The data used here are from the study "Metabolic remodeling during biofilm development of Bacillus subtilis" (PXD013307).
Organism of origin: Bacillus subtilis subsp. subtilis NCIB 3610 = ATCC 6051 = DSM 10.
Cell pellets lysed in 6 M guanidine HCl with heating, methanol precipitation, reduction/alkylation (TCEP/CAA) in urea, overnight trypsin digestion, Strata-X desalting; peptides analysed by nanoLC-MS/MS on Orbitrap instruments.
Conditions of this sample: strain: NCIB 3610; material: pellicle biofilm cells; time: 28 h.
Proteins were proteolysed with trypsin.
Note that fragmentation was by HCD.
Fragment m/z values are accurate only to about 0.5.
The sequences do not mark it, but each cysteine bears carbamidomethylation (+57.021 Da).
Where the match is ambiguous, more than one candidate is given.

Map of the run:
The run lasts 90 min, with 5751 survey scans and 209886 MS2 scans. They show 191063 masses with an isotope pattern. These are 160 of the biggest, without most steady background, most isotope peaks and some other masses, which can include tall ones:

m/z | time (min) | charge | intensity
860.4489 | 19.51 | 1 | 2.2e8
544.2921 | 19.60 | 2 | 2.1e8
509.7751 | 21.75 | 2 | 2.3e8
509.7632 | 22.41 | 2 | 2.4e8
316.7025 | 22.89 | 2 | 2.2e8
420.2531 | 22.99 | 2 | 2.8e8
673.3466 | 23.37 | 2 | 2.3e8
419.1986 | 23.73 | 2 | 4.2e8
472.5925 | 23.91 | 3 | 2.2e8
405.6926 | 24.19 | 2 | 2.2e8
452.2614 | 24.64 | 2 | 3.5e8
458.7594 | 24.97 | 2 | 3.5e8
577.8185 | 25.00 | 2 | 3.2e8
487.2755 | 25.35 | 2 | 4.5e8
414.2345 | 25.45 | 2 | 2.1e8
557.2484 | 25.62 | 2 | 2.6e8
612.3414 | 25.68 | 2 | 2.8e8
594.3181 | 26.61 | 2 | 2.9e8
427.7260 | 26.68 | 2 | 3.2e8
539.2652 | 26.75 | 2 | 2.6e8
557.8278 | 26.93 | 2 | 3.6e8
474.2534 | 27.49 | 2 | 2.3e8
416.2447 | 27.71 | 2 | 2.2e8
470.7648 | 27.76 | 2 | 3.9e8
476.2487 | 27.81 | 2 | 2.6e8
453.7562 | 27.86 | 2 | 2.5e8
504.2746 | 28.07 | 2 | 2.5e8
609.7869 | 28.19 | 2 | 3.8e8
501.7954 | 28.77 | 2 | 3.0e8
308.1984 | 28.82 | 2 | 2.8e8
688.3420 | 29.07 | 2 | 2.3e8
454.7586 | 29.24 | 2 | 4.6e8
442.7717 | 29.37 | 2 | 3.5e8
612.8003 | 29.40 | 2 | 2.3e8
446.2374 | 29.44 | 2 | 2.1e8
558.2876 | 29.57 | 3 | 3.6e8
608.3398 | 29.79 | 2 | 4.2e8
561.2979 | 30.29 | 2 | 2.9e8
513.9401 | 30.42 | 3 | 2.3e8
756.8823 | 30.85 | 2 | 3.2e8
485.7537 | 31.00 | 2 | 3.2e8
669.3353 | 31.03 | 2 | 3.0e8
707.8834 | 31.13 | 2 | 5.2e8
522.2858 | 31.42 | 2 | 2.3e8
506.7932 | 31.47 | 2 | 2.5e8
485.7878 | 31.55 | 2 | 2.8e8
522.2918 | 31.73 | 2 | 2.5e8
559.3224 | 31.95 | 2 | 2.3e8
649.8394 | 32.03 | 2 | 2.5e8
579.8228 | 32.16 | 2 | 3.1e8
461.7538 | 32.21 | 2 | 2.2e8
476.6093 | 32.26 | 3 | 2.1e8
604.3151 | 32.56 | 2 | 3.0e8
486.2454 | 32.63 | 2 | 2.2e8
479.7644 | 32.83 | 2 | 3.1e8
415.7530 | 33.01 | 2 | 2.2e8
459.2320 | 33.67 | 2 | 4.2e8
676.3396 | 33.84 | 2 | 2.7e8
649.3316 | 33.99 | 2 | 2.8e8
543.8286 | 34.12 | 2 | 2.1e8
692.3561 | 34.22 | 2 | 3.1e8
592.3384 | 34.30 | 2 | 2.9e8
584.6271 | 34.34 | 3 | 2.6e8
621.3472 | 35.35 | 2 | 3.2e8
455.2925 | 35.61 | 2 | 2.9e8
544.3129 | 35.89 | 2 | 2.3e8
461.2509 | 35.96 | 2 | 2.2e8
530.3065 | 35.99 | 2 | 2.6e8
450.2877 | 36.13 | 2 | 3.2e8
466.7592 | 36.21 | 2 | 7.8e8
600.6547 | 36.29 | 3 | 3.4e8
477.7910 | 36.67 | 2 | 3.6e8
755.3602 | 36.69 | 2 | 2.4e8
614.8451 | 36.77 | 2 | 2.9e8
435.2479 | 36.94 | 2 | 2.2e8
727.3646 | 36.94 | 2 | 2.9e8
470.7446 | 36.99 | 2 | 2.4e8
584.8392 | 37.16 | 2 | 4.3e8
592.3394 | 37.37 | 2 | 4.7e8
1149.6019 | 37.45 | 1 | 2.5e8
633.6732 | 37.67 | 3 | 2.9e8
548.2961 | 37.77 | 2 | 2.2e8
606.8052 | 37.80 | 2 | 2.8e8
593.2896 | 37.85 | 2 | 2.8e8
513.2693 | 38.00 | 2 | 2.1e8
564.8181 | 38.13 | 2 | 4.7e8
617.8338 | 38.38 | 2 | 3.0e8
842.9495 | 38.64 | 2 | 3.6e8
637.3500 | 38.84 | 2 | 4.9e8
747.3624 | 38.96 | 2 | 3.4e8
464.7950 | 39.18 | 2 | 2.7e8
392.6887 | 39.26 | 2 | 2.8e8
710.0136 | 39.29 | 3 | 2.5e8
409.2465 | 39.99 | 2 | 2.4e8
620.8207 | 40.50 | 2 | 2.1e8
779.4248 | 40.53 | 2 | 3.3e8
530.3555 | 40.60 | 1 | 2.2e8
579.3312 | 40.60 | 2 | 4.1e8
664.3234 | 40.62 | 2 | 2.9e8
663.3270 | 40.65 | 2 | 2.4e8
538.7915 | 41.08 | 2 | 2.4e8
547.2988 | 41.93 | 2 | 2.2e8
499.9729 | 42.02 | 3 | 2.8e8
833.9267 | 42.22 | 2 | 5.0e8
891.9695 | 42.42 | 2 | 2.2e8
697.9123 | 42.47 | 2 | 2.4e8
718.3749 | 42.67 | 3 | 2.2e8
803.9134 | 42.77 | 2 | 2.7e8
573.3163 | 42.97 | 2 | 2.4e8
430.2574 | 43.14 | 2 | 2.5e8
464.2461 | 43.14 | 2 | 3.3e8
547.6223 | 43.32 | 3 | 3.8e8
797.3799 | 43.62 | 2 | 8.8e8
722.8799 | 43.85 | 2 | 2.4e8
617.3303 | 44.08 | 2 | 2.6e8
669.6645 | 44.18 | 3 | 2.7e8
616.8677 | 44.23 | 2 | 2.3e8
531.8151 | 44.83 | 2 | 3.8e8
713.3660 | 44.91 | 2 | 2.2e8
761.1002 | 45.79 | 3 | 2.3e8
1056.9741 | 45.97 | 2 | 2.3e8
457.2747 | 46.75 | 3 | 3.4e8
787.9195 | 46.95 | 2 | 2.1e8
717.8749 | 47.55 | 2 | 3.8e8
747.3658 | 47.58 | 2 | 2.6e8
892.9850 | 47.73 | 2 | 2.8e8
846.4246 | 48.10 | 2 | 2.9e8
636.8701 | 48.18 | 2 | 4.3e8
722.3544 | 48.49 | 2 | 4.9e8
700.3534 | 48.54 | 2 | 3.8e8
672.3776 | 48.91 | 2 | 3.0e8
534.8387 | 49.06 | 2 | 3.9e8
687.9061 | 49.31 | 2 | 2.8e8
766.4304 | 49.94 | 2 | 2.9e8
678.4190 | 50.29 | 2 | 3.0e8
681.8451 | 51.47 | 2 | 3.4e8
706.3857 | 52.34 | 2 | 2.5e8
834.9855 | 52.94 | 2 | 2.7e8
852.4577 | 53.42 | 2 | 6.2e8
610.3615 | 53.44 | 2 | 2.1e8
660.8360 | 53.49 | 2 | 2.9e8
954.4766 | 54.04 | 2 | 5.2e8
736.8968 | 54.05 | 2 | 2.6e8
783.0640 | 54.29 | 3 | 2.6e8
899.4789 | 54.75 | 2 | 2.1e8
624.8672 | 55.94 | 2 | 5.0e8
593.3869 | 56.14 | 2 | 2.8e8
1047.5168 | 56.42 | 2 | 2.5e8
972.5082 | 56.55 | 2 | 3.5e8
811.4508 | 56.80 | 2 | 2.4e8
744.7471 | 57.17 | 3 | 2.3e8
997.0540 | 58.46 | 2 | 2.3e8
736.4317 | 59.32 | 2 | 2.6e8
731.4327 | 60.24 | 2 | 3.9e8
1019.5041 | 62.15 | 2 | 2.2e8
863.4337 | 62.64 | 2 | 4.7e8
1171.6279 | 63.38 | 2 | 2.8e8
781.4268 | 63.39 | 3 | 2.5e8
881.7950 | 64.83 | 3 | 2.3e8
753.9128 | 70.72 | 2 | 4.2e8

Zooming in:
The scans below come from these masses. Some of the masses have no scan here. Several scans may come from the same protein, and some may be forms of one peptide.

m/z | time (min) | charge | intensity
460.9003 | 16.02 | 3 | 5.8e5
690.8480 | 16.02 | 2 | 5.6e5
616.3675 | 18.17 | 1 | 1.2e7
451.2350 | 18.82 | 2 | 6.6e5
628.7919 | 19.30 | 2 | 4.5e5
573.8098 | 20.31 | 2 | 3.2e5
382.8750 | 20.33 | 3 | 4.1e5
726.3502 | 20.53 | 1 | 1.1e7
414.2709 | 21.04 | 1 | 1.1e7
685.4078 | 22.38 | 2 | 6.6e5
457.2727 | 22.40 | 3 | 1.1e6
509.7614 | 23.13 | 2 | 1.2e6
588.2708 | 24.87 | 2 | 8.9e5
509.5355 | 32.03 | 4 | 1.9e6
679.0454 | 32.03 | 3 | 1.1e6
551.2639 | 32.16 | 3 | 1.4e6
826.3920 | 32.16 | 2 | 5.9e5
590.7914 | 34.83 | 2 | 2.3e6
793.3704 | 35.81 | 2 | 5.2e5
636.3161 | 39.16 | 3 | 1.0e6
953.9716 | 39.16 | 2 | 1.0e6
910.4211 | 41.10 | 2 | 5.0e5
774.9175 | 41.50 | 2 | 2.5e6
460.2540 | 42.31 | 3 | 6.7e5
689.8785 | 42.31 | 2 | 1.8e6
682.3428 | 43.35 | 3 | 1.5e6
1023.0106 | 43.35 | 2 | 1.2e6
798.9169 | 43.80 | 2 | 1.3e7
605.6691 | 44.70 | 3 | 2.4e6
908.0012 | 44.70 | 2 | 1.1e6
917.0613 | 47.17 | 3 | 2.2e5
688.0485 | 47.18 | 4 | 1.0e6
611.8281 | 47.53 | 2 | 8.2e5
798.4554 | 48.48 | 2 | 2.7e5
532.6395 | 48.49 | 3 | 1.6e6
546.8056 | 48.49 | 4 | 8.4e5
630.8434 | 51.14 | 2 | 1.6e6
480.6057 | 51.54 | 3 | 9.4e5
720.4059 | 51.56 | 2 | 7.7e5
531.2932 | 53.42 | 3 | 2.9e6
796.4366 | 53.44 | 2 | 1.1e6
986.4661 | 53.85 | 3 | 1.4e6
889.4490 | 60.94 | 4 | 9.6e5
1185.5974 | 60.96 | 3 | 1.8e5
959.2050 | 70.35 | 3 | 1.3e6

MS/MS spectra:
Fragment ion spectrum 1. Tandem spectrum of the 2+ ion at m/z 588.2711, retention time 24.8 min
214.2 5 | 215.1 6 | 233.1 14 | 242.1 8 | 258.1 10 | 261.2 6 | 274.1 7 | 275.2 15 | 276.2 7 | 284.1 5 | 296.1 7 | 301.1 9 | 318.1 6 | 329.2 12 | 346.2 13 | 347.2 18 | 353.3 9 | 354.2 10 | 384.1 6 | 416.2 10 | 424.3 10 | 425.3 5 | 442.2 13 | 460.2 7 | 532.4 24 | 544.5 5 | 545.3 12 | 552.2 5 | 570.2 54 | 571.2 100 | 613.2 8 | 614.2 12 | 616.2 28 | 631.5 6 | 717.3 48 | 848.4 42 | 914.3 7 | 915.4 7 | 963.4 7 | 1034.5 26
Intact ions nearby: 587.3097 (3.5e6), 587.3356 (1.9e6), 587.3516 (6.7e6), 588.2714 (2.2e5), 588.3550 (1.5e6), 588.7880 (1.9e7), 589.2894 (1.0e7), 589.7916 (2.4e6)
Possible sequences:
- ENGEDVPYPR [highly likely]
From: Polyketide synthase PksL (pksL, Q05470)
Peaks accounted for: 284.1: b3-NH3, 301.1: b3, 532.4: y4, 545.3: b5, 614.2: y5-NH3, 631.5: y5

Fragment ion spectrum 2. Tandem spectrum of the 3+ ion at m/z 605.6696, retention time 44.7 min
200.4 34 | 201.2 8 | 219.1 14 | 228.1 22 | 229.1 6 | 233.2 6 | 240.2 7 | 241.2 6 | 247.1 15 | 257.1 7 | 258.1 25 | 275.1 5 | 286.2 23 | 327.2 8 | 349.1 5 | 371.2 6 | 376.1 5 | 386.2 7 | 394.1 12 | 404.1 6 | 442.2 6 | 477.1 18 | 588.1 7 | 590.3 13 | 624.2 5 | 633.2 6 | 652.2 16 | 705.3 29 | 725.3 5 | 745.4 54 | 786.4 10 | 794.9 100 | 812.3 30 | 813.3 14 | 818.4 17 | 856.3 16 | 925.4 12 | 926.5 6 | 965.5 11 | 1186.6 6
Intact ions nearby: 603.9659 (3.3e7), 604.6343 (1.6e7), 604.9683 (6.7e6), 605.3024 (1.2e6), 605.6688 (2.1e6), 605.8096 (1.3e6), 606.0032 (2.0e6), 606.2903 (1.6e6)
Possible sequences:
- NIVWVRPFAVTEQQK [highly likely]
From: Polyketide synthase PksL (pksL, Q05470)
Peaks accounted for: 200.4: a2, 228.1: b2, 258.1: y2-NH3, 275.1: y2, 327.2: b3, 386.2: y3-NH3, 633.2: y5, 652.2: y11^2+, 745.4: y12^2+, 786.4: y7-NH3 or y13-NH3^2+, 794.9: y13^2+, 1186.6: y10-NH3

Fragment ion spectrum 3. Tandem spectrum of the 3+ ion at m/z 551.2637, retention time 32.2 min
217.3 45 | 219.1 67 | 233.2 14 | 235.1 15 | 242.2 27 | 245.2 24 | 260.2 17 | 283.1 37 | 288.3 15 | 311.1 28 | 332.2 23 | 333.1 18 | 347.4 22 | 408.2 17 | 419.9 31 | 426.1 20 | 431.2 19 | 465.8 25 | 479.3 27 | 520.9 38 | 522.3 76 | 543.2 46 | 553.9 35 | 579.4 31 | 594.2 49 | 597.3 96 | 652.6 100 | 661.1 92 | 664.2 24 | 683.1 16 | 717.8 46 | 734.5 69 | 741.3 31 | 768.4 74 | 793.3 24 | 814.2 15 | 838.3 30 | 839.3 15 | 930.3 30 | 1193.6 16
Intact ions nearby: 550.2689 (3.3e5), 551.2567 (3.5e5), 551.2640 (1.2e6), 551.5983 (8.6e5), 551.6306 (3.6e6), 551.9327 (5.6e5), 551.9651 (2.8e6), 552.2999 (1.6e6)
Possible sequences:
- SPFYVQHETETWK [almost certain]
From: Polyketide synthase PksL (pksL, Q05470)
Peaks accounted for: 311.1: y7^3+, 332.2: b3, 465.8: y7^2+, 522.3: y12^3+, 579.4: y9^2+, 594.2: b5, 661.1: y10^2+, 664.2: y5, 734.5: y11^2+, 793.3: y6, 930.3: y7

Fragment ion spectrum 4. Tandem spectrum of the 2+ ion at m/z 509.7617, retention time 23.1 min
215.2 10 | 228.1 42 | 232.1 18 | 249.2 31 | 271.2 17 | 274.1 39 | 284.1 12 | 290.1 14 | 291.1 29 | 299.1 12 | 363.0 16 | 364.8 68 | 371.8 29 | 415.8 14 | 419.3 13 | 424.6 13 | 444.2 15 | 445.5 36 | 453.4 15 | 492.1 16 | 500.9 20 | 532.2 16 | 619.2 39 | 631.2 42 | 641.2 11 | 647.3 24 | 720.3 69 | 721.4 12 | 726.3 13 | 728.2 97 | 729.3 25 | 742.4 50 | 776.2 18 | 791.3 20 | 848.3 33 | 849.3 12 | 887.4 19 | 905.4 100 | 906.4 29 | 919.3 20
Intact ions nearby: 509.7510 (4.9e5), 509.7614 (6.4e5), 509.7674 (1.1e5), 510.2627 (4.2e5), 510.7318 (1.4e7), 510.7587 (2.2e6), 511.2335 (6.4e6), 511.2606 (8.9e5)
Possible sequences:
- LGGATSLEDR [almost certain]
From: Polyketide synthase PksL (pksL, Q05470)
Peaks accounted for: 228.1: b3, 271.2: a4, 290.1: y2, 299.1: b4, 419.3: y3, 424.6: y8^2+, 453.4: y9^2+, 500.9: precursor-H2O^2+, 532.2: y4, 619.2: y5, 720.3: y6, 721.4: y6 isotope, 791.3: y7, 848.3: y8, 849.3: y8 isotope, 887.4: y9-H2O, 905.4: y9, 906.4: y9 isotope

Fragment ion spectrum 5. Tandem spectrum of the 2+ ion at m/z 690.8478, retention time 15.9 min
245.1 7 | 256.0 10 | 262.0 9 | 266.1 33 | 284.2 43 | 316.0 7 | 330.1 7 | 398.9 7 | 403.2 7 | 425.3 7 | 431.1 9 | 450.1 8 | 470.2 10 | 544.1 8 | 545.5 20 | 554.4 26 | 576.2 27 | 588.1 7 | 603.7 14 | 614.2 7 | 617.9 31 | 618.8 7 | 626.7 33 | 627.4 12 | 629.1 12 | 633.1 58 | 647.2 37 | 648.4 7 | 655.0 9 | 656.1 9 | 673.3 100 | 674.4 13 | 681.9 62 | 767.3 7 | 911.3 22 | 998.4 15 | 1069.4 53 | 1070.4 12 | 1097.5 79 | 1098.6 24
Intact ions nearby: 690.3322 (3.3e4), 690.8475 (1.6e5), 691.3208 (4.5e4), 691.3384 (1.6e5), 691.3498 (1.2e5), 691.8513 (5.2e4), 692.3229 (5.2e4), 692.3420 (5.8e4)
Possible sequences:
- GSEPSRPAESVHK [almost certain]
From: Polyketide synthase PksL (pksL, Q05470)
Peaks accounted for: 256.0: b3-H2O, 266.1: y2-H2O, 284.2: y2, 470.2: y4, 545.5: y10-H2O^2+, 554.4: y10^2+, 614.2: b6, 617.9: b12^2+, 681.9: precursor-H2O^2+, 767.3: y7, 911.3: b9, 998.4: b10, 1097.5: b11, 1098.6: b11 isotope

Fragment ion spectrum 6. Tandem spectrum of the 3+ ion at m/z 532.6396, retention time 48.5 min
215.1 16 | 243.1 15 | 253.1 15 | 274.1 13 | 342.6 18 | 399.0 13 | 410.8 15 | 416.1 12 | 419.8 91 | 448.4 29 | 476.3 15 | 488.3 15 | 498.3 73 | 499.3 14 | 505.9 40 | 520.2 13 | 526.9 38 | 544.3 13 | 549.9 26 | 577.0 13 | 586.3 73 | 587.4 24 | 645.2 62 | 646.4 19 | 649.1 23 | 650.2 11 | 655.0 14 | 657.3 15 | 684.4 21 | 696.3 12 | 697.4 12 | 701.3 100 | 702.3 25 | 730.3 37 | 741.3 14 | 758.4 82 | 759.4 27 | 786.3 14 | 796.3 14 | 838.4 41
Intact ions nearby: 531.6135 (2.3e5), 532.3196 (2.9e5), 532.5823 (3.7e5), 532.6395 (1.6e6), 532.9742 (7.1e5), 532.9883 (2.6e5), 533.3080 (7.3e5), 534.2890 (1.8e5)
Possible sequences:
- RLLDFLHDGIQIR [almost certain]
From: Polyketide synthase PksL (pksL, Q05470)
Peaks accounted for: 253.1: b2-NH3, 416.1: y3, 419.8: y7^2+, 448.4: b7^2+, 476.3: y8^2+, 498.3: b4, 499.3: b4 isotope, 505.9: b8^2+, 526.9: precursor-H2O^3+, 549.9: y9^2+, 586.3: y5, 587.4: y5 isotope, 645.2: b5, 646.4: b5 isotope, 655.0: b11^2+ or y11-H2O^2+, 701.3: y6, 702.3: y6 isotope, 758.4: b6, 759.4: b6 isotope, 838.4: y7

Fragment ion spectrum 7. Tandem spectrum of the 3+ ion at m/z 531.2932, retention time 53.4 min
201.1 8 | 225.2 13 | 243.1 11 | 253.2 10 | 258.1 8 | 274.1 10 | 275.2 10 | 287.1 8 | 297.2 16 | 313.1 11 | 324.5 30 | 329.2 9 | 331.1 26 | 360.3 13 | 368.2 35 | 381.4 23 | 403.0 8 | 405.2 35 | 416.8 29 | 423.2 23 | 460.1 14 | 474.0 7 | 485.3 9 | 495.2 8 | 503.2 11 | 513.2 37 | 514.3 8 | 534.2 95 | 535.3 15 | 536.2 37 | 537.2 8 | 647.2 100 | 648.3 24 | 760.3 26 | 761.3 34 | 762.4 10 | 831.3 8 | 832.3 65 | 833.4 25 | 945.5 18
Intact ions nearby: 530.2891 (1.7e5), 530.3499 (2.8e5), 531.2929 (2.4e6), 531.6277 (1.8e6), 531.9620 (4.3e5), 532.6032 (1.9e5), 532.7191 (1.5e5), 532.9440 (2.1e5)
Possible sequences:
- GEHVLPGAALLEMVR [almost certain]
From: Polyketide synthase PksL (pksL, Q05470)
Peaks accounted for: 274.1: y2, 324.5: y5^2+, 381.4: b8^2+, 405.2: y3, 416.8: b9^2+, 423.2: b4, 534.2: y4, 535.3: y4 isotope, 536.2: b5, 537.2: b5 isotope, 647.2: y5, 648.3: y5 isotope, 760.3: y6, 761.3: b8, 762.4: b8 isotope, 831.3: y7, 832.3: b9, 833.4: b9 isotope, 945.5: b10

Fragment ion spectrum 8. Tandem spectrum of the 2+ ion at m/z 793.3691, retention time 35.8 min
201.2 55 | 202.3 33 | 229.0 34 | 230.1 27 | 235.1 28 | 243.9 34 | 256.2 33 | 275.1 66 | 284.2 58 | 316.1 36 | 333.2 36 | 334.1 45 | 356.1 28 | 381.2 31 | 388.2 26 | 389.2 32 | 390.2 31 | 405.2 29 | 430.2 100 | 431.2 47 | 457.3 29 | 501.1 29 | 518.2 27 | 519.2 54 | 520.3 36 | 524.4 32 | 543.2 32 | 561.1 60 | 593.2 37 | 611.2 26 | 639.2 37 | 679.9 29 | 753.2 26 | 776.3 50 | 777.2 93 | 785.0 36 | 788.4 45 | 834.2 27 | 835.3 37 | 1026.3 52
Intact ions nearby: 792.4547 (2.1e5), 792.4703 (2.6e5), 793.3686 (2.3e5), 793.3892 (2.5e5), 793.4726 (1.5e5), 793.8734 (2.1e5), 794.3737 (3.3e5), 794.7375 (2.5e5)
Possible sequences:
- EVSGEHLSADMPWK [almost certain]
From: Polyketide synthase PksL (pksL, Q05470)
Peaks accounted for: 229.0: b2, 316.1: b3, 333.2: y2, 356.1: b4-NH3, 430.2: y3, 543.2: y9^2+ or y4-H2O, 561.1: y4, 611.2: a6, 639.2: b6, 834.2: y7

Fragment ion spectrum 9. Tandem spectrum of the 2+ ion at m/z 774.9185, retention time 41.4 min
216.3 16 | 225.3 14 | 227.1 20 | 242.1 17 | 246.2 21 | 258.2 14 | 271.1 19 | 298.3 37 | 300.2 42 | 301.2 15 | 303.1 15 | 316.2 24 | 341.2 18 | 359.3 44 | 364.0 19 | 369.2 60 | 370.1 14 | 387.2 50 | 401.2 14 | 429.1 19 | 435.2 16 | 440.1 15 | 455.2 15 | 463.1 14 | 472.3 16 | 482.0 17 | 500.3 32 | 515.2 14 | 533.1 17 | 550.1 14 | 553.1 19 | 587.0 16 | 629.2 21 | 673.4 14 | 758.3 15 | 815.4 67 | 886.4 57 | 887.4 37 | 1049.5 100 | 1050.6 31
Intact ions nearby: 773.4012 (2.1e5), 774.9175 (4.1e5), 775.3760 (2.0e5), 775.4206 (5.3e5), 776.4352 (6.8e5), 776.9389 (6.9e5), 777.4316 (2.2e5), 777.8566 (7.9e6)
Possible sequences:
- AIDSLYAGENGVLVK [almost certain]
From: Polyketide synthase PksL (pksL, Q05470)
Peaks accounted for: 246.2: y2, 300.2: b3, 359.3: y3, 369.2: b4-H2O, 370.1: b4-H2O isotope, 387.2: b4, 472.3: a5, 500.3: b5, 758.3: y7, 815.4: y8, 886.4: y9, 887.4: y9 isotope, 1049.5: y10, 1050.6: y10 isotope

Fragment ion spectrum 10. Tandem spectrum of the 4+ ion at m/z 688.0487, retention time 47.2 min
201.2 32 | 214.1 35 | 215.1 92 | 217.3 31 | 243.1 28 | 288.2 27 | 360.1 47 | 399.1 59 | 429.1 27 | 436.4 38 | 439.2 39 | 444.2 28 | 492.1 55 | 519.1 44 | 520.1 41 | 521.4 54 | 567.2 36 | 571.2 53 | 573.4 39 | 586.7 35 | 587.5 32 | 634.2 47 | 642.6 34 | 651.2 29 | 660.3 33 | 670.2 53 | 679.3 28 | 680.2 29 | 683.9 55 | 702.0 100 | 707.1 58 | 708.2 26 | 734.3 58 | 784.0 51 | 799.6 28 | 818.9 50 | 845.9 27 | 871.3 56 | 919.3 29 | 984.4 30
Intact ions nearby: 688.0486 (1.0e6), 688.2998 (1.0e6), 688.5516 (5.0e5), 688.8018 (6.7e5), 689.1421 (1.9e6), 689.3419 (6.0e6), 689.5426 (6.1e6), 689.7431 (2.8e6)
Possible sequences:
- TLSPFDCYEAYTEMGIHYGDSHR [almost certain]
From: Polyketide synthase PksL (pksL, Q05470)
Peaks accounted for: 215.1: b2, 399.1: y3, 521.4: y9^2+, 571.2: y5, 586.7: y10^2+, 651.2: y11^2+, 702.0: y12^2+, 734.3: y6, 818.9: y14^2+, 845.9: b14-H2O^2+ or y21^3+, 871.3: y7, 984.4: y8 or b8

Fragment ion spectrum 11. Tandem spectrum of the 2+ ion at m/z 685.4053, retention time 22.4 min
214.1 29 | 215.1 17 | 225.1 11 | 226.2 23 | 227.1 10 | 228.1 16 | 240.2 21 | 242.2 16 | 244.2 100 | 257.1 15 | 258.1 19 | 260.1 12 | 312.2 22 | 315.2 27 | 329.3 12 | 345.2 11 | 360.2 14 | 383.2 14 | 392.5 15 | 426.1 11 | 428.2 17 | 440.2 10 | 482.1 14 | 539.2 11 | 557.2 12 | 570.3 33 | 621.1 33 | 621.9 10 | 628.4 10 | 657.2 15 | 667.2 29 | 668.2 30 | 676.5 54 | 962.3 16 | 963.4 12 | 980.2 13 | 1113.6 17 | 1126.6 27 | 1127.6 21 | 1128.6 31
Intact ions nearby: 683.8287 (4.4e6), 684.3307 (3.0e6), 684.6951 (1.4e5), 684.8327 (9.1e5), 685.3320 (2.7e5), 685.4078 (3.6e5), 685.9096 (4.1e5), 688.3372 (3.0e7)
Possible sequences:
- KKEEVQTVLAPK [almost certain]
From: Polyketide synthase PksL (pksL, Q05470)
Peaks accounted for: 226.2: y2-H2O, 240.2: b2-NH3, 244.2: y2, 257.1: b2, 315.2: y3, 428.2: y4 or y8^2+, 621.1: y11^2+, 628.4: y6, 676.5: precursor-H2O^2+, 1113.6: y10, 1126.6: b10, 1127.6: b10 isotope

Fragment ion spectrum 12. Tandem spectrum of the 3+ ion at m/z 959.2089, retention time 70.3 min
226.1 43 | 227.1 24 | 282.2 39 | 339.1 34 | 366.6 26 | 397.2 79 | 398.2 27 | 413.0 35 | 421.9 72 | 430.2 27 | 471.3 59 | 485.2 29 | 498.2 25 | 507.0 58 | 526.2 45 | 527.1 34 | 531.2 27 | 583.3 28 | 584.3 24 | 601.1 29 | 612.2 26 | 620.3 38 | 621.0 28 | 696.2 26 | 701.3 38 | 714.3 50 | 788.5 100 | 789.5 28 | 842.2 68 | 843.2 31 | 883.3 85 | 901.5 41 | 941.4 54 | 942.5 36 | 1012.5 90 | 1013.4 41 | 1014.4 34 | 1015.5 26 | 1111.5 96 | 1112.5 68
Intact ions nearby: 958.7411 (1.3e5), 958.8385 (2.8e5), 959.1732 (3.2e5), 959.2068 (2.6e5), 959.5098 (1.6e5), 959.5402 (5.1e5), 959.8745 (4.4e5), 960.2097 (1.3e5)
Possible sequences:
- TGGHTFIQVAVPALDEPQLLSGLTGLLK [highly likely]
From: Polyketide synthase PksL (pksL, Q05470)
Peaks accounted for: 421.9: b8^2+, 430.2: y4, 471.3: b9^2+, 507.0: b10^2+, 531.2: y5, 583.3: b6-H2O, 601.1: b6, 620.3: y12^2+, 696.2: b7-H2O, 701.3: y7, 714.3: b7, 788.5: y8, 789.5: y8 isotope, 842.2: b8, 843.2: b8 isotope, 883.3: y17^2+, 901.5: y9, 941.4: b9, 942.5: b9 isotope, 1012.5: b10, 1013.4: b10 isotope, 1111.5: b11, 1112.5: b11 isotope

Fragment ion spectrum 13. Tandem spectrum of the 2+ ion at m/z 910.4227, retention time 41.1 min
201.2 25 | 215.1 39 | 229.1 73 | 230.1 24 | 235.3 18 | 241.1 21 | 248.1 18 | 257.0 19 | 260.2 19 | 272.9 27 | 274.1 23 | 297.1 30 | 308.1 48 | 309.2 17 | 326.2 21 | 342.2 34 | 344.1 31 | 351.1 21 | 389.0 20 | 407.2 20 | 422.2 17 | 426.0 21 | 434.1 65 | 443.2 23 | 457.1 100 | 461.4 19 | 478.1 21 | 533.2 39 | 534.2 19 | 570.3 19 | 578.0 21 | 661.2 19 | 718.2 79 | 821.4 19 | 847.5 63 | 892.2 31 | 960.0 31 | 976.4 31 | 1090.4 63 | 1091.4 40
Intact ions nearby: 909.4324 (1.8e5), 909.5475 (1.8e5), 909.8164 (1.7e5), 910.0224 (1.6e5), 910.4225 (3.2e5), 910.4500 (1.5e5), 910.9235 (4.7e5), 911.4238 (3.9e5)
Possible sequences:
- LDIDLCNEEGQVCVR [almost certain]
From: Polyketide synthase PksL (pksL, Q05470)
Peaks accounted for: 201.2: a2, 229.1: b2, 257.0: y2-NH3, 274.1: y2, 342.2: b3, 434.1: y3, 457.1: b4, 533.2: y4, 570.3: b5, 661.2: y5, 718.2: y6, 847.5: y7, 976.4: y8, 1090.4: y9, 1091.4: y9 isotope

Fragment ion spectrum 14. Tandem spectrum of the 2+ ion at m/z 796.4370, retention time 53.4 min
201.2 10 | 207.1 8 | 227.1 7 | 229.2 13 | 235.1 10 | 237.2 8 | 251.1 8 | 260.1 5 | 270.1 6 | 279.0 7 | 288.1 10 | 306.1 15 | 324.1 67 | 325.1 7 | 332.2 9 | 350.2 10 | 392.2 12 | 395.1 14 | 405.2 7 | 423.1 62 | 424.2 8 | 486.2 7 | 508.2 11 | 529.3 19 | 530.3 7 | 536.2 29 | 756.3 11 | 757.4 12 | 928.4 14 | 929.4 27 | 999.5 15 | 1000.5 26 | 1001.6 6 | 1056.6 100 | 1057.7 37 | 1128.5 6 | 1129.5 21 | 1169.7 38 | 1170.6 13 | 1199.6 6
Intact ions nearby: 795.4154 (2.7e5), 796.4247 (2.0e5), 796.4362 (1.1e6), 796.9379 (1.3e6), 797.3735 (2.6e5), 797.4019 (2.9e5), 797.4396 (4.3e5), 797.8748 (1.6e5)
Possible sequences:
- GEHVLPGAALLEMVR [highly likely]
From: Polyketide synthase PksL (pksL, Q05470)
Peaks accounted for: 306.1: b3-H2O, 324.1: b3, 395.1: a4, 423.1: b4, 424.2: b4 isotope, 508.2: a5, 529.3: y10^2+, 536.2: b5, 1056.6: y10, 1057.7: y10 isotope, 1169.7: y11, 1170.6: y11 isotope

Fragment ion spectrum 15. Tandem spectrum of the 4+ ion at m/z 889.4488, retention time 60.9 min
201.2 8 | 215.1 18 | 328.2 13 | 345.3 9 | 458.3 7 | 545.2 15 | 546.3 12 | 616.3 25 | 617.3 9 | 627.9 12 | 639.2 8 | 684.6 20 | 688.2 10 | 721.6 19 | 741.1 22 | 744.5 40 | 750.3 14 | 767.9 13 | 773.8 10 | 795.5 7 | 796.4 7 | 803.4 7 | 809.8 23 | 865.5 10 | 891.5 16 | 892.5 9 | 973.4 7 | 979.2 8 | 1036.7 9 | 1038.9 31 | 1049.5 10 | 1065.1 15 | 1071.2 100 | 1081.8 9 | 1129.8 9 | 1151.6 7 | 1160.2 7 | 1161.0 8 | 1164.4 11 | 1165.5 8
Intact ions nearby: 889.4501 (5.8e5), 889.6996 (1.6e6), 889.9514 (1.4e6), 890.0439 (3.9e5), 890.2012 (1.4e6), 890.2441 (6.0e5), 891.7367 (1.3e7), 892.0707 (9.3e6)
Possible sequences:
- LTMPPVISDTEDHYILHPSMIDSAFQASIGLR [highly likely]
From: Polyketide synthase PksL (pksL, Q05470)
Peaks accounted for: 215.1: b2, 328.2: b3-H2O or y3-NH3, 345.3: y3, 458.3: y4, 545.2: y5, 616.3: y6, 617.3: y6 isotope, 639.2: b6 or y12^2+, 744.5: y7, 865.5: y16^2+, 891.5: y8, 892.5: y8 isotope, 1049.5: y10

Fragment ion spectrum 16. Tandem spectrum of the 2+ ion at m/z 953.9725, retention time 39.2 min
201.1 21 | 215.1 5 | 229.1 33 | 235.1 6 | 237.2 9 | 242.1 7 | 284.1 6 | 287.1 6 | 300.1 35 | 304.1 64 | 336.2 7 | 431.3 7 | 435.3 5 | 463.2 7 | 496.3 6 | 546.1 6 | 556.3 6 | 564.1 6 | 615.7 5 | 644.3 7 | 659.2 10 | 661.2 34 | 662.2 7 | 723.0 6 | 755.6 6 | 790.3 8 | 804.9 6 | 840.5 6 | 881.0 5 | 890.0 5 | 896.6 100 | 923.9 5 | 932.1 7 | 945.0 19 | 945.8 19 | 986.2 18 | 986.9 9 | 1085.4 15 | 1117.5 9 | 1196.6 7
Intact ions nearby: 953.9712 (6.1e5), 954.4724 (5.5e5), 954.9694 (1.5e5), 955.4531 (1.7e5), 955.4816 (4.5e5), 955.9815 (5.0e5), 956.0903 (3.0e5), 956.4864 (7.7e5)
Possible sequences:
- DLAYTLQVGREPMEER [almost certain]
From: Polyketide synthase PksL (pksL, Q05470)
Peaks accounted for: 201.1: a2, 229.1: b2, 287.1: y2-NH3, 300.1: b3, 304.1: y2, 435.3: a4, 463.2: b4, 615.7: y10^2+, 644.3: y5-NH3, 659.2: b6-H2O, 661.2: y5, 662.2: y5 isotope, 723.0: y12^2+, 790.3: y6, 896.6: y15^2+, 945.0: precursor-H2O^2+, 1085.4: y9-NH3, 1117.5: b10

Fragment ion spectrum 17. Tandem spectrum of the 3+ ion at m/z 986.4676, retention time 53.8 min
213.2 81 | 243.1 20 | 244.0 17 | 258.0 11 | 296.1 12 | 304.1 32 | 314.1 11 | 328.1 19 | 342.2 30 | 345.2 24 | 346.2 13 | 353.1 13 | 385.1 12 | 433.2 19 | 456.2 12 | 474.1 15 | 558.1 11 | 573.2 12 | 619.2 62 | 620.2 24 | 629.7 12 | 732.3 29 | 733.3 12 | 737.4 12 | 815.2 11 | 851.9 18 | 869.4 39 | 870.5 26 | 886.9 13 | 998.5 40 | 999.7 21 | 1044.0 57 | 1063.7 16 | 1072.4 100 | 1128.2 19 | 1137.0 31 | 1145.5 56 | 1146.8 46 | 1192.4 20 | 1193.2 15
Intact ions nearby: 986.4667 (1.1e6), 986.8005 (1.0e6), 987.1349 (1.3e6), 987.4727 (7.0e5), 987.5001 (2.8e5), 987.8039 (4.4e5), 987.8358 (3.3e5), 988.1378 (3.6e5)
Possible sequences:
- VLETDQEGPSEANDTLLFEHIWEER [almost certain]
From: Polyketide synthase PksL (pksL, Q05470)
Peaks accounted for: 213.2: b2, 304.1: y2, 314.1: a3, 342.2: b3, 433.2: y3, 558.1: b5, 573.2: y8^2+, 619.2: y4, 620.2: y4 isotope, 629.7: y9^2+, 732.3: y5, 733.3: y5 isotope, 815.2: b7, 851.9: y13^2+, 869.4: y6, 870.5: y6 isotope, 886.9: y14^2+, 998.5: y7, 1044.0: y17^2+, 1072.4: y18^2+, 1137.0: y19^2+, 1145.5: y8

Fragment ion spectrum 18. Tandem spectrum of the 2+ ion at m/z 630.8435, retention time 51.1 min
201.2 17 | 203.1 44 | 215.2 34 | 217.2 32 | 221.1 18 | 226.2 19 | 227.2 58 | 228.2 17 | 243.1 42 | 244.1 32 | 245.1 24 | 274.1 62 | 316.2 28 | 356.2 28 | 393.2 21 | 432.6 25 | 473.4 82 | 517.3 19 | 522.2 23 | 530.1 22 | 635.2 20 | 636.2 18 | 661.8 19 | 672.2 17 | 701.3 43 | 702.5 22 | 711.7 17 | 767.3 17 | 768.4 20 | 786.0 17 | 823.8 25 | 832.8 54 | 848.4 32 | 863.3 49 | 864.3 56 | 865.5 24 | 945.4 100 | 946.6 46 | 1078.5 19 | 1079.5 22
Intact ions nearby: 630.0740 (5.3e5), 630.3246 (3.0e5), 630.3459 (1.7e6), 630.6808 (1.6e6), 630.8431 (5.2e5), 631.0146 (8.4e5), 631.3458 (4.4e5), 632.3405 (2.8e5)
Possible sequences:
- AMLPFAIQDVR [almost certain]
From: Polyketide synthase PksL (pksL, Q05470)
Peaks accounted for: 203.1: b2, 274.1: y2, 316.2: b3, 473.4: y8^2+, 517.3: y4, 701.3: y6, 702.5: y6 isotope, 848.4: y7, 945.4: y8, 946.6: y8 isotope

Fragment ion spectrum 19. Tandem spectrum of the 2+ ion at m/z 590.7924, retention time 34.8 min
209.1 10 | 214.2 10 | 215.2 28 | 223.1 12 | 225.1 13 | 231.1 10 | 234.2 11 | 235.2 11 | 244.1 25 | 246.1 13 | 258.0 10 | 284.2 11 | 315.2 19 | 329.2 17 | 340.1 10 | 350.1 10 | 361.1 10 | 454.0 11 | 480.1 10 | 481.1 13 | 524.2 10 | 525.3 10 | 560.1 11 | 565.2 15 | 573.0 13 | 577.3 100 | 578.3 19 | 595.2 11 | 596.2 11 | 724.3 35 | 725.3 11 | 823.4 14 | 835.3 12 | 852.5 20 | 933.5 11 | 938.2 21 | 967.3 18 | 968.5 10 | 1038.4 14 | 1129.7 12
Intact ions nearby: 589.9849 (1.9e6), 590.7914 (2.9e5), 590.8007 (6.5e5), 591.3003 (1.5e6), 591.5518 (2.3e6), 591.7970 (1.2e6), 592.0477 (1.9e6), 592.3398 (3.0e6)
Possible sequences:
- AAADQFPTGFR [almost certain]
From: Polyketide synthase PksL (pksL, Q05470)
Peaks accounted for: 214.2: b3, 329.2: b4, 361.1: y3-H2O, 480.1: y4, 560.1: y5-NH3, 577.3: y5, 578.3: y5 isotope, 724.3: y6, 725.3: y6 isotope, 835.3: y7-NH3, 852.5: y7, 967.3: y8, 1038.4: y9

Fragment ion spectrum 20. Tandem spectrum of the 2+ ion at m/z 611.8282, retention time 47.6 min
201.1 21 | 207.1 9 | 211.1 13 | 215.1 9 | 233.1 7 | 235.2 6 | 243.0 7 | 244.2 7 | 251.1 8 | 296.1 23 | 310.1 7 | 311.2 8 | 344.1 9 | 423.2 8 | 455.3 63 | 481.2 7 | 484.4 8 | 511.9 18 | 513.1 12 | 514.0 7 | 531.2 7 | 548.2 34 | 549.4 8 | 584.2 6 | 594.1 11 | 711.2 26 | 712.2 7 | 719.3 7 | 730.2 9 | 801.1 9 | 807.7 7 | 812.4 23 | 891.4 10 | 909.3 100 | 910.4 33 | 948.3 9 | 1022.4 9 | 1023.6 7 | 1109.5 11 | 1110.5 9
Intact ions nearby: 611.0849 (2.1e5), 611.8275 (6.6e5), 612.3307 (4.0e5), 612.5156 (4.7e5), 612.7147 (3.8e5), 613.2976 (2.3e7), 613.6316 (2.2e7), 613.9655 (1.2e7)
Possible sequences:
- ISLPTYPFER [almost certain]
From: Polyketide synthase PksL (pksL, Q05470)
Peaks accounted for: 201.1: b2, 296.1: b3-H2O, 455.3: y7^2+, 511.9: y8^2+ or b5, 531.2: y4-NH3, 548.2: y4, 711.2: y5, 712.2: y5 isotope, 812.4: y6, 891.4: a8 or y7-H2O, 909.3: y7, 910.4: y7 isotope, 1022.4: y8, 1023.6: y8 isotope, 1109.5: y9, 1110.5: y9 isotope

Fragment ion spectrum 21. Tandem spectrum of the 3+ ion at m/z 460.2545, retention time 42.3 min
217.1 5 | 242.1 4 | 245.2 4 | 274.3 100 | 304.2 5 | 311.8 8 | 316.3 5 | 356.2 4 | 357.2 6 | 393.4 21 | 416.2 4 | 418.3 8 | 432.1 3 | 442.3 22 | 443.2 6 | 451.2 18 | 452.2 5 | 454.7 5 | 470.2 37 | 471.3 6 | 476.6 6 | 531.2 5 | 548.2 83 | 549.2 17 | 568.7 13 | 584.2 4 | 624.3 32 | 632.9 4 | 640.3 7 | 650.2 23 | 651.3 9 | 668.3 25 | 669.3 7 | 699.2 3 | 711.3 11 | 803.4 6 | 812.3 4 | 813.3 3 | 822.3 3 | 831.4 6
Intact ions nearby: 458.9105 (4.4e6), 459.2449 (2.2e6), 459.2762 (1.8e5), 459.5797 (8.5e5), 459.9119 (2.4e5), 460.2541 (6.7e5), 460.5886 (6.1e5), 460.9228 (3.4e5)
Against scan 20, this peptide measures about 156.10 Da heavier. Shared peaks include scan 20's y4, y5 and y6. Moved by the same mass: scan 20's b2 to 357.2 (b3 here).
Possible sequences:
- RISLPTYPFER [almost certain]
From: Polyketide synthase PksL (pksL, Q05470)
Peaks accounted for: 242.1: a2, 304.2: y2, 356.2: y5^2+, 357.2: b3, 416.2: b7^2+, 442.3: a4, 451.2: y3, 470.2: b4, 471.3: b4 isotope, 531.2: y4-NH3, 548.2: y4, 549.2: y4 isotope, 668.3: b6, 669.3: b6 isotope, 711.3: y5, 812.3: y6, 831.4: b7

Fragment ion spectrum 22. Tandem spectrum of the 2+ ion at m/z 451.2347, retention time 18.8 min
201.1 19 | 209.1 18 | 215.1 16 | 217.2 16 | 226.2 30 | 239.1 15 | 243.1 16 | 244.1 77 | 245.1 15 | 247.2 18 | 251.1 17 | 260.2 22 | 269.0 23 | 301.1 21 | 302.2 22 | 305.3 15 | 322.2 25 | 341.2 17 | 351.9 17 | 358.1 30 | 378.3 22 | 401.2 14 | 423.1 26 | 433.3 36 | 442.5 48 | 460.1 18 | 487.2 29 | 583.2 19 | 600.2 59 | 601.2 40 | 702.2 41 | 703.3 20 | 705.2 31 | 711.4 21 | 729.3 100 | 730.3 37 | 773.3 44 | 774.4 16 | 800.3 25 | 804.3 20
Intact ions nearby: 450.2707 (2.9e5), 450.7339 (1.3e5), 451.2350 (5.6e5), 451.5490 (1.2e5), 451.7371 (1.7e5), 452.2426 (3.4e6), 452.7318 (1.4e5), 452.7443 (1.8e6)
Possible sequences:
- TAELENPK [almost certain]
From: Polyketide synthase PksL (pksL, Q05470)
Peaks accounted for: 244.1: y2, 302.2: b3, 358.1: y3, 442.5: precursor-H2O^2+, 487.2: y4, 583.2: y5-NH3, 600.2: y5, 729.3: y6, 730.3: y6 isotope, 800.3: y7

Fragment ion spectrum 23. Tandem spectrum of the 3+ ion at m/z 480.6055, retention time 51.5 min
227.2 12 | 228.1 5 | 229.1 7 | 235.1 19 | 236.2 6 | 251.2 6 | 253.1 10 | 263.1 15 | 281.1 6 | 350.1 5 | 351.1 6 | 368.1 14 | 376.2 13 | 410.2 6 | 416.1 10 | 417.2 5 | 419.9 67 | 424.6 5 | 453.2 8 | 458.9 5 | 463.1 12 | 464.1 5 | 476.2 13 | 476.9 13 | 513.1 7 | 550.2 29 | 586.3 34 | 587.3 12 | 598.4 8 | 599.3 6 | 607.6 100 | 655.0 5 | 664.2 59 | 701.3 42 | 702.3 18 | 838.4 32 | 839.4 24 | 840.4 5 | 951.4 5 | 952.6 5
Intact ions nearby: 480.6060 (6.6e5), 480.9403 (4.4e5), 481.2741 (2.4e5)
Relative to scan 6, the neutral mass is about 156.10 Da lighter. Recurring here: scan 6's y3, y5, y6, y7, y7^2+, y8^2+ and y9^2+.
Possible sequences:
- LLDFLHDGIQIR [almost certain]
From: Polyketide synthase PksL (pksL, Q05470)
Peaks accounted for: 227.2: b2, 351.1: y6^2+, 416.1: y3, 419.9: y7^2+, 476.2: y8^2+, 550.2: y9^2+, 586.3: y5, 587.3: y5 isotope, 598.4: y10-H2O^2+, 607.6: y10^2+, 655.0: y11-H2O^2+, 664.2: y11^2+, 701.3: y6, 702.3: y6 isotope, 838.4: y7, 951.4: y8

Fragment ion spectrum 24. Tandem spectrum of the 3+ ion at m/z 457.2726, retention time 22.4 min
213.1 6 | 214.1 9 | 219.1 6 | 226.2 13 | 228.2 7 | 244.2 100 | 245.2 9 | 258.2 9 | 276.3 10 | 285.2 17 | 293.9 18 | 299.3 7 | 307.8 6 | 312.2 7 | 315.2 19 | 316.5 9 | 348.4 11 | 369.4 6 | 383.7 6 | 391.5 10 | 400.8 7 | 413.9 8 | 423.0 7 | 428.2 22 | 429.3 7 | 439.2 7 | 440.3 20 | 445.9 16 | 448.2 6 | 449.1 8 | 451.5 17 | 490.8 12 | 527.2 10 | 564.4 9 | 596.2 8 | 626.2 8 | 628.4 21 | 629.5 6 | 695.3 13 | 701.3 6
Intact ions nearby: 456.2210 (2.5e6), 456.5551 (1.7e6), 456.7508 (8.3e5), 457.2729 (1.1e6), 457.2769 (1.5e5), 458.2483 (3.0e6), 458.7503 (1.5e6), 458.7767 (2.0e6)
The same neutral mass as scan 11, at another charge and at about the same time. Shared peaks include scan 11's y2, y3 and y6.
Possible sequences:
- KKEEVQTVLAPK [almost certain]
From: Polyketide synthase PksL (pksL, Q05470)
Peaks accounted for: 244.2: y2, 258.2: b4^2+, 307.8: b5^2+, 315.2: y3, 428.2: y4, 429.3: y4 isotope, 451.5: precursor-H2O^3+, 527.2: y5, 596.2: b5-H2O, 628.4: y6, 629.5: y6 isotope

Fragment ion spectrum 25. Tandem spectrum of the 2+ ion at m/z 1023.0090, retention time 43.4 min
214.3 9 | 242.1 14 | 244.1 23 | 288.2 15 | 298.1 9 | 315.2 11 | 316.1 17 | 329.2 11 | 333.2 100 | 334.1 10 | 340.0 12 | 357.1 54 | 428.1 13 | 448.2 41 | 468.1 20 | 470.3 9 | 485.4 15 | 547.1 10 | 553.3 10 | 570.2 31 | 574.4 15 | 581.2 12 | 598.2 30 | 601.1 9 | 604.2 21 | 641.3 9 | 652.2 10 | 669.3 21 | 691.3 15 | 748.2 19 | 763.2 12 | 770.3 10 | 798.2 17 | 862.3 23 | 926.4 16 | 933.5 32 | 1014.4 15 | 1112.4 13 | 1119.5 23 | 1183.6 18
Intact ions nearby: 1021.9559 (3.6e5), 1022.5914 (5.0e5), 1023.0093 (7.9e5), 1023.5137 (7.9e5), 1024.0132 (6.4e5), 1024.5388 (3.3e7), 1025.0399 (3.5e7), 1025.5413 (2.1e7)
Possible sequences:
- KLDQIAEQWANGSGVDWK [almost certain]
From: Polyketide synthase PksL (pksL, Q05470)
Peaks accounted for: 214.3: a2, 242.1: b2, 315.2: y2-H2O, 316.1: y2-NH3, 329.2: a3, 333.2: y2, 340.0: b3-NH3, 357.1: b3, 448.2: y3, 468.1: b4-NH3, 485.4: b4, 547.1: y4, 570.2: a5, 581.2: b5-NH3, 598.2: b5, 604.2: y5, 641.3: a6, 652.2: b6-NH3, 669.3: b6, 691.3: y6, 748.2: y7, 770.3: a7, 798.2: b7, 862.3: y8, 926.4: b8, 933.5: y9, 1112.4: b9, 1119.5: y10, 1183.6: b10

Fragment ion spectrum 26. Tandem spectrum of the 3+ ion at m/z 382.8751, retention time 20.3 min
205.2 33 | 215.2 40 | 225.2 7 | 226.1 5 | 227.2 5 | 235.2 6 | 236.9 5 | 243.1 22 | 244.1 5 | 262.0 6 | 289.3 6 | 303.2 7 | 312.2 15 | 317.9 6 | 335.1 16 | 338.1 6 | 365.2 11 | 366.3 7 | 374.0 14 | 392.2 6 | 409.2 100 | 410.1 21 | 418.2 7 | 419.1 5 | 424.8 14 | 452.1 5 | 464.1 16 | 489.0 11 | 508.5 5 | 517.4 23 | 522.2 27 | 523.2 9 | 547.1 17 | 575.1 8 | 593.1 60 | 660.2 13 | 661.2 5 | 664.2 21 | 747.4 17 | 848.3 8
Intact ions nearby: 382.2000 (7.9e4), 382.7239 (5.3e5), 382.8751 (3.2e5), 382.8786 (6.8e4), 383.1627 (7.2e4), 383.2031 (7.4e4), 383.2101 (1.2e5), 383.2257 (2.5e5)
Compared with scan 4, the neutral mass is about 128.09 Da heavier. Moved by the same mass: that scan's y2 to 418.2 (y3 here), y3 to 547.1 (y4 here), y4 to 660.2 (y5 here), y5 to 747.4 (y6 here), y6 to 848.3 (y7 here).
Possible sequences:
- LGGATSLEDRK [almost certain]
From: Polyketide synthase PksL (pksL, Q05470)
Peaks accounted for: 235.2: b6-H2O^2+, 303.2: y2, 365.2: b8^2+ or y6-H2O^2+, 374.0: y6^2+, 418.2: y3, 424.8: y7^2+, 489.0: y9^2+, 517.4: y10^2+, 547.1: y4, 660.2: y5, 661.2: y5 isotope, 747.4: y6, 848.3: y7

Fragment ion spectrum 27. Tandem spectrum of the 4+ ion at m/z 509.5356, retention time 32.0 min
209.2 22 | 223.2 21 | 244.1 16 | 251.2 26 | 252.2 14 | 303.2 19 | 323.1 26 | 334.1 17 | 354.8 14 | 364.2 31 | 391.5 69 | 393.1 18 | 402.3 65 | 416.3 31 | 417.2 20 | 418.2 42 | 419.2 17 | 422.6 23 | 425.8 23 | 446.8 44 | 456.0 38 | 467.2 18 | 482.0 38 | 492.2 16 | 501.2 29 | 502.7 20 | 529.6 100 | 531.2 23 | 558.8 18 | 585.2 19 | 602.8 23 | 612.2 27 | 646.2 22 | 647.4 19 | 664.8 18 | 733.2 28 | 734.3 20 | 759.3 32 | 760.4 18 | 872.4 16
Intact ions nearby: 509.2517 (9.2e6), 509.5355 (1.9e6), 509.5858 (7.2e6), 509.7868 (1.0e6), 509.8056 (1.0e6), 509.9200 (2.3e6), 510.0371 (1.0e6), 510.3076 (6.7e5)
Possible sequences:
- HILHPLLHQNVSDISGVR [highly likely]
From: Polyketide synthase PksL (pksL, Q05470)
Peaks accounted for: 223.2: a2, 251.2: b4^2+ or b2, 364.2: b3, 402.3: b10^3+, 418.2: y4, 501.2: b4, 531.2: y5, 602.8: b10^2+, 646.2: y6, 733.2: y7, 872.4: b16-H2O^2+

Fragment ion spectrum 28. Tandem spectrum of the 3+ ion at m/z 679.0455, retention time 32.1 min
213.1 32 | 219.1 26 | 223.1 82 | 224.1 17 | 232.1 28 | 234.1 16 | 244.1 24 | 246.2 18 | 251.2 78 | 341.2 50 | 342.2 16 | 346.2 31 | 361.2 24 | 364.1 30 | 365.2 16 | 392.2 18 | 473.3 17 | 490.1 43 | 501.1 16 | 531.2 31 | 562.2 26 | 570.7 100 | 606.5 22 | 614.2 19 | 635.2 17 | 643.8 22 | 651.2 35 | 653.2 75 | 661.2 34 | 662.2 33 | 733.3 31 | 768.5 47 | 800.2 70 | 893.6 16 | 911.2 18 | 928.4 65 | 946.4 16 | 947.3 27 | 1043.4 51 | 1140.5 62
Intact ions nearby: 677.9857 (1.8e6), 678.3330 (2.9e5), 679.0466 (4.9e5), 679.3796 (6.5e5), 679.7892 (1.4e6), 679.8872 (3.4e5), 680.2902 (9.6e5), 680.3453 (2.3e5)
Same neutral mass as scan 27, in a different charge state and at about the same time. Shared peaks include scan 27's b3, b4, y5 and y7.
Possible sequences:
- HILHPLLHQNVSDISGVR [highly likely]
From: Polyketide synthase PksL (pksL, Q05470)
Peaks accounted for: 223.1: a2, 251.2: b2 or b4^2+, 346.2: b3-H2O, 364.1: b3, 501.1: b4, 531.2: y5, 606.5: y11^2+, 733.3: y7, 946.4: y9

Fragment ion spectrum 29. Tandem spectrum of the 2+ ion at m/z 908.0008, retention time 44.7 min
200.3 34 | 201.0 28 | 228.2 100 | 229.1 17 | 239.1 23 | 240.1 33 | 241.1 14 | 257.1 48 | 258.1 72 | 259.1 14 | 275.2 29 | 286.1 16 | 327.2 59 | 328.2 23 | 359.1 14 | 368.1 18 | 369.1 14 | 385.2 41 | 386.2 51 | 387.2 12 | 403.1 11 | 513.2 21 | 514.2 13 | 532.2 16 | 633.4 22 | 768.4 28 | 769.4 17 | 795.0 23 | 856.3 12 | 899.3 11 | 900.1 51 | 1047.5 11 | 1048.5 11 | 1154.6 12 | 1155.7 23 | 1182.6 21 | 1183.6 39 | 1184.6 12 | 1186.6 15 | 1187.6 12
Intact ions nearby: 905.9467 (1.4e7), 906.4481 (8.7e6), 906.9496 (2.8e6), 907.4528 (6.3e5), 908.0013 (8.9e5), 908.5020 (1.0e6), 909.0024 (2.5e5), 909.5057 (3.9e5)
Same neutral mass as scan 2, at another charge and at about the same time. Shared peaks include scan 2's b2, b3, y2 and y5.
Possible sequences:
- NIVWVRPFAVTEQQK [almost certain]
From: Polyketide synthase PksL (pksL, Q05470)
Peaks accounted for: 228.2: b2, 257.1: y2-H2O, 258.1: y2-NH3, 275.2: y2, 327.2: b3, 385.2: y3-H2O, 386.2: y3-NH3, 387.2: y3-NH3 isotope, 403.1: y3, 513.2: b4, 532.2: y4, 633.4: y5, 768.4: b6, 769.4: b6 isotope, 1047.5: y9, 1154.6: a10, 1182.6: b10, 1186.6: y10-NH3, 1187.6: y10-NH3 isotope

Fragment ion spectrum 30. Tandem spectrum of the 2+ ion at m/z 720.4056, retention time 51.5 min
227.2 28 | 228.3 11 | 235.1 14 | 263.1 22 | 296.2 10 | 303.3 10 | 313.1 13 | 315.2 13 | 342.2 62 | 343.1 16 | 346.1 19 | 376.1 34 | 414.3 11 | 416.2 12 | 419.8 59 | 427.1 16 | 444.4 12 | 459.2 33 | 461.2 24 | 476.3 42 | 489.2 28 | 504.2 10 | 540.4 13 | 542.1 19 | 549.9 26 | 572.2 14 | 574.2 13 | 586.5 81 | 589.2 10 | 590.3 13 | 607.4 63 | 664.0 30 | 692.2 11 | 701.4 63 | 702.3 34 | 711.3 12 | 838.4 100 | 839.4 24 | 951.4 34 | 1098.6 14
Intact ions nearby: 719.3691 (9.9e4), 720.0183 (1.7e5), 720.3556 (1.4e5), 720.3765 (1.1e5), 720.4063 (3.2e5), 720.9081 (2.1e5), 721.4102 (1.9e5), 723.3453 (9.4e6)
Same neutral mass as scan 23, in a different charge state and at about the same time. Shared peaks include scan 23's y6, y7, y7^2+, y8, y8^2+, y9^2+, y10^2+ and y11^2+.
Possible sequences:
- LLDFLHDGIQIR [almost certain]
From: Polyketide synthase PksL (pksL, Q05470)
Peaks accounted for: 227.2: b2, 342.2: b3, 416.2: y3, 419.8: y7^2+, 461.2: a4, 476.3: y8^2+, 489.2: b4, 549.9: y9^2+, 574.2: a5, 586.5: y5, 607.4: y10^2+, 664.0: y11^2+, 701.4: y6, 702.3: y6 isotope, 711.3: precursor-H2O^2+, 838.4: y7, 839.4: y7 isotope, 951.4: y8, 1098.6: y9

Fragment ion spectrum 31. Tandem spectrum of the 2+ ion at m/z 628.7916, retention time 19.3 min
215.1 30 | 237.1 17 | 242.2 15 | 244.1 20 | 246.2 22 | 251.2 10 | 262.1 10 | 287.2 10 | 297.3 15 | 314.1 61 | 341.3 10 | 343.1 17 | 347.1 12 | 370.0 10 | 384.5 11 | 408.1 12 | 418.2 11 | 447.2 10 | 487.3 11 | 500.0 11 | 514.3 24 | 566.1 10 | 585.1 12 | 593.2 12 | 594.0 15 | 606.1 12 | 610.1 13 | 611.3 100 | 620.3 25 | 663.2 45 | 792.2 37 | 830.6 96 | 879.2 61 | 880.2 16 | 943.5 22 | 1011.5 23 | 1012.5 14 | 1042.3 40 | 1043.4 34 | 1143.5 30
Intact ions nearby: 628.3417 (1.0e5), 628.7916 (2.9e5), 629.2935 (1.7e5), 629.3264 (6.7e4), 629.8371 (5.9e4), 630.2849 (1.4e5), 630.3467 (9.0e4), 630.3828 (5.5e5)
Possible sequences:
- ITYSEGSTAGDR [almost certain]
From: Polyketide synthase PksL (pksL, Q05470)
Peaks accounted for: 215.1: b2, 347.1: y3, 418.2: y4, 447.2: b4-H2O, 566.1: a5, 594.0: b5, 606.1: y6, 663.2: y7, 792.2: y8, 879.2: y9, 880.2: y9 isotope, 1042.3: y10, 1143.5: y11

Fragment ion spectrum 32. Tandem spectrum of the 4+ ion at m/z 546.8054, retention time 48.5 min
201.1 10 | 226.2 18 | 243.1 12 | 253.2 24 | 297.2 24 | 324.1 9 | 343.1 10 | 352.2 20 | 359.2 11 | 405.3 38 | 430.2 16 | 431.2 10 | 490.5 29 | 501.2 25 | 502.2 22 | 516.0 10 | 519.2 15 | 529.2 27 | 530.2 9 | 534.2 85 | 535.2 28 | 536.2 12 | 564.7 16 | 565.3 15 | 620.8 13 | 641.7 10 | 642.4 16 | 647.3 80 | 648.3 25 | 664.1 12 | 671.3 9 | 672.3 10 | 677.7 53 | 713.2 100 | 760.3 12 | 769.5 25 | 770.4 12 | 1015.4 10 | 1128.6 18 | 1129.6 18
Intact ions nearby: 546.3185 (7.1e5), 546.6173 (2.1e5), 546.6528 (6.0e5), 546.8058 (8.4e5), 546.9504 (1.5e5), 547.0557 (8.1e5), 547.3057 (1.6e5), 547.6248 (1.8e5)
Against scan 14, the neutral mass is about 592.33 Da heavier. The peaks in common include that scan's y10^2+. Moved by the same mass: scan 14's b4 to 1015.4 (b9 here), b5 to 1128.6 (b10 here).
Possible sequences:
- DHVIKGEHVLPGAALLEMVR [almost certain]
From: Polyketide synthase PksL (pksL, Q05470)
Peaks accounted for: 253.2: b2, 297.2: b5^2+, 324.1: a3 or y5^2+, 352.2: b3, 405.3: y3, 529.2: y10^2+, 534.2: y4, 535.2: y4 isotope, 564.7: b10^2+, 641.7: b12^2+, 647.3: y5, 648.3: y5 isotope, 677.7: b13^2+, 713.2: b14^2+, 760.3: y6, 769.5: b15^2+, 1015.4: b9, 1128.6: b10

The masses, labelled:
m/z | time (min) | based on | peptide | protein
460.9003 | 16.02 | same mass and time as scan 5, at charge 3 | GSEPSRPAESVHK | pksL
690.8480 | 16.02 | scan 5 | GSEPSRPAESVHK | pksL
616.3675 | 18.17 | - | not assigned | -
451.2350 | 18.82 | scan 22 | TAELENPK | pksL
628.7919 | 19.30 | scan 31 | ITYSEGSTAGDR | pksL
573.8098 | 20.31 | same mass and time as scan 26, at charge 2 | LGGATSLEDRK | pksL
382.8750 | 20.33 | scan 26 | LGGATSLEDRK | pksL
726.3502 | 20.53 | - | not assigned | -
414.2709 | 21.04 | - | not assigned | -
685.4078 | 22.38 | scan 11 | KKEEVQTVLAPK | pksL
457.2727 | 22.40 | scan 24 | KKEEVQTVLAPK | pksL
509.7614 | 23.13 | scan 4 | LGGATSLEDR | pksL
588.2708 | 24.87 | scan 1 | ENGEDVPYPR | pksL
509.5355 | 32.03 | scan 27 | HILHPLLHQNVSDISGVR | pksL
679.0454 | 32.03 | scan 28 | HILHPLLHQNVSDISGVR | pksL
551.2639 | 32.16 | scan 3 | SPFYVQHETETWK | pksL
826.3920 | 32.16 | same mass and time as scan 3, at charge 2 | SPFYVQHETETWK | pksL
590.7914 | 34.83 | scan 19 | AAADQFPTGFR | pksL
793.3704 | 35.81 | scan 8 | EVSGEHLSADMPWK | pksL
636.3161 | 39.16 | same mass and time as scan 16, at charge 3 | DLAYTLQVGREPMEER | pksL
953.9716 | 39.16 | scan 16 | DLAYTLQVGREPMEER | pksL
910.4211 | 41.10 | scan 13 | LDIDLCNEEGQVCVR | pksL
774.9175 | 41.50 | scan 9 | AIDSLYAGENGVLVK | pksL
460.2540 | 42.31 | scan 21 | RISLPTYPFER | pksL
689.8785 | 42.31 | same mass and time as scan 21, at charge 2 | RISLPTYPFER | pksL
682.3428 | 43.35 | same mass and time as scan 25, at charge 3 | KLDQIAEQWANGSGVDWK | pksL
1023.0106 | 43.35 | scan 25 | KLDQIAEQWANGSGVDWK | pksL
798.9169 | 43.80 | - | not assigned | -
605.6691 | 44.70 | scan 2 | NIVWVRPFAVTEQQK | pksL
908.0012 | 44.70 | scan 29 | NIVWVRPFAVTEQQK | pksL
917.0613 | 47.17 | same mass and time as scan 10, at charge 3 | TLSPFDCYEAYTEMGIHYGDSHR | pksL
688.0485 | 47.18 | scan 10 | TLSPFDCYEAYTEMGIHYGDSHR | pksL
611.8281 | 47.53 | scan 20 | ISLPTYPFER | pksL
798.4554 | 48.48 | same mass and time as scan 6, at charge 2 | RLLDFLHDGIQIR | pksL
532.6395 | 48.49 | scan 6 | RLLDFLHDGIQIR | pksL
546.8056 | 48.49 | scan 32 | DHVIKGEHVLPGAALLEMVR | pksL
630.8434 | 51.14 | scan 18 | AMLPFAIQDVR | pksL
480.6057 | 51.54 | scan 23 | LLDFLHDGIQIR | pksL
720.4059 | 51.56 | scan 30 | LLDFLHDGIQIR | pksL
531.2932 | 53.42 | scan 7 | GEHVLPGAALLEMVR | pksL
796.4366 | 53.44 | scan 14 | GEHVLPGAALLEMVR | pksL
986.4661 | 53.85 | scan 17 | VLETDQEGPSEANDTLLFEHIWEER | pksL
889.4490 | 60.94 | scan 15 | LTMPPVISDTEDHYILHPSMIDSAFQASIGLR | pksL
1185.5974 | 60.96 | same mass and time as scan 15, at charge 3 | LTMPPVISDTEDHYILHPSMIDSAFQASIGLR | pksL
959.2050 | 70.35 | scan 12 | TGGHTFIQVAVPALDEPQLLSGLTGLLK | pksL

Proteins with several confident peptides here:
- Scans 1, 2, 3, 4, 5, 6, 7, 8, 9, 10, 11, 12, 13, 14, 15, 16, 17, 18, 19, 20, 21, 22, 23, 24, 25, 26, 27, 28, 29, 30, 31 and 32: 27 peptides of Polyketide synthase PksL (pksL, Q05470). These scans cover residues 824-836, 842-851, 909-937, 973-985, 991-1008, 1018-1028, 1048-1065, 1079-1098, 1104-1114, 1117-1131, 1192-1283, 1296-1307, 1311-1325, 1333-1357, 1423-1458, 1505-1518 and 1621-1632 of its 4538 residues.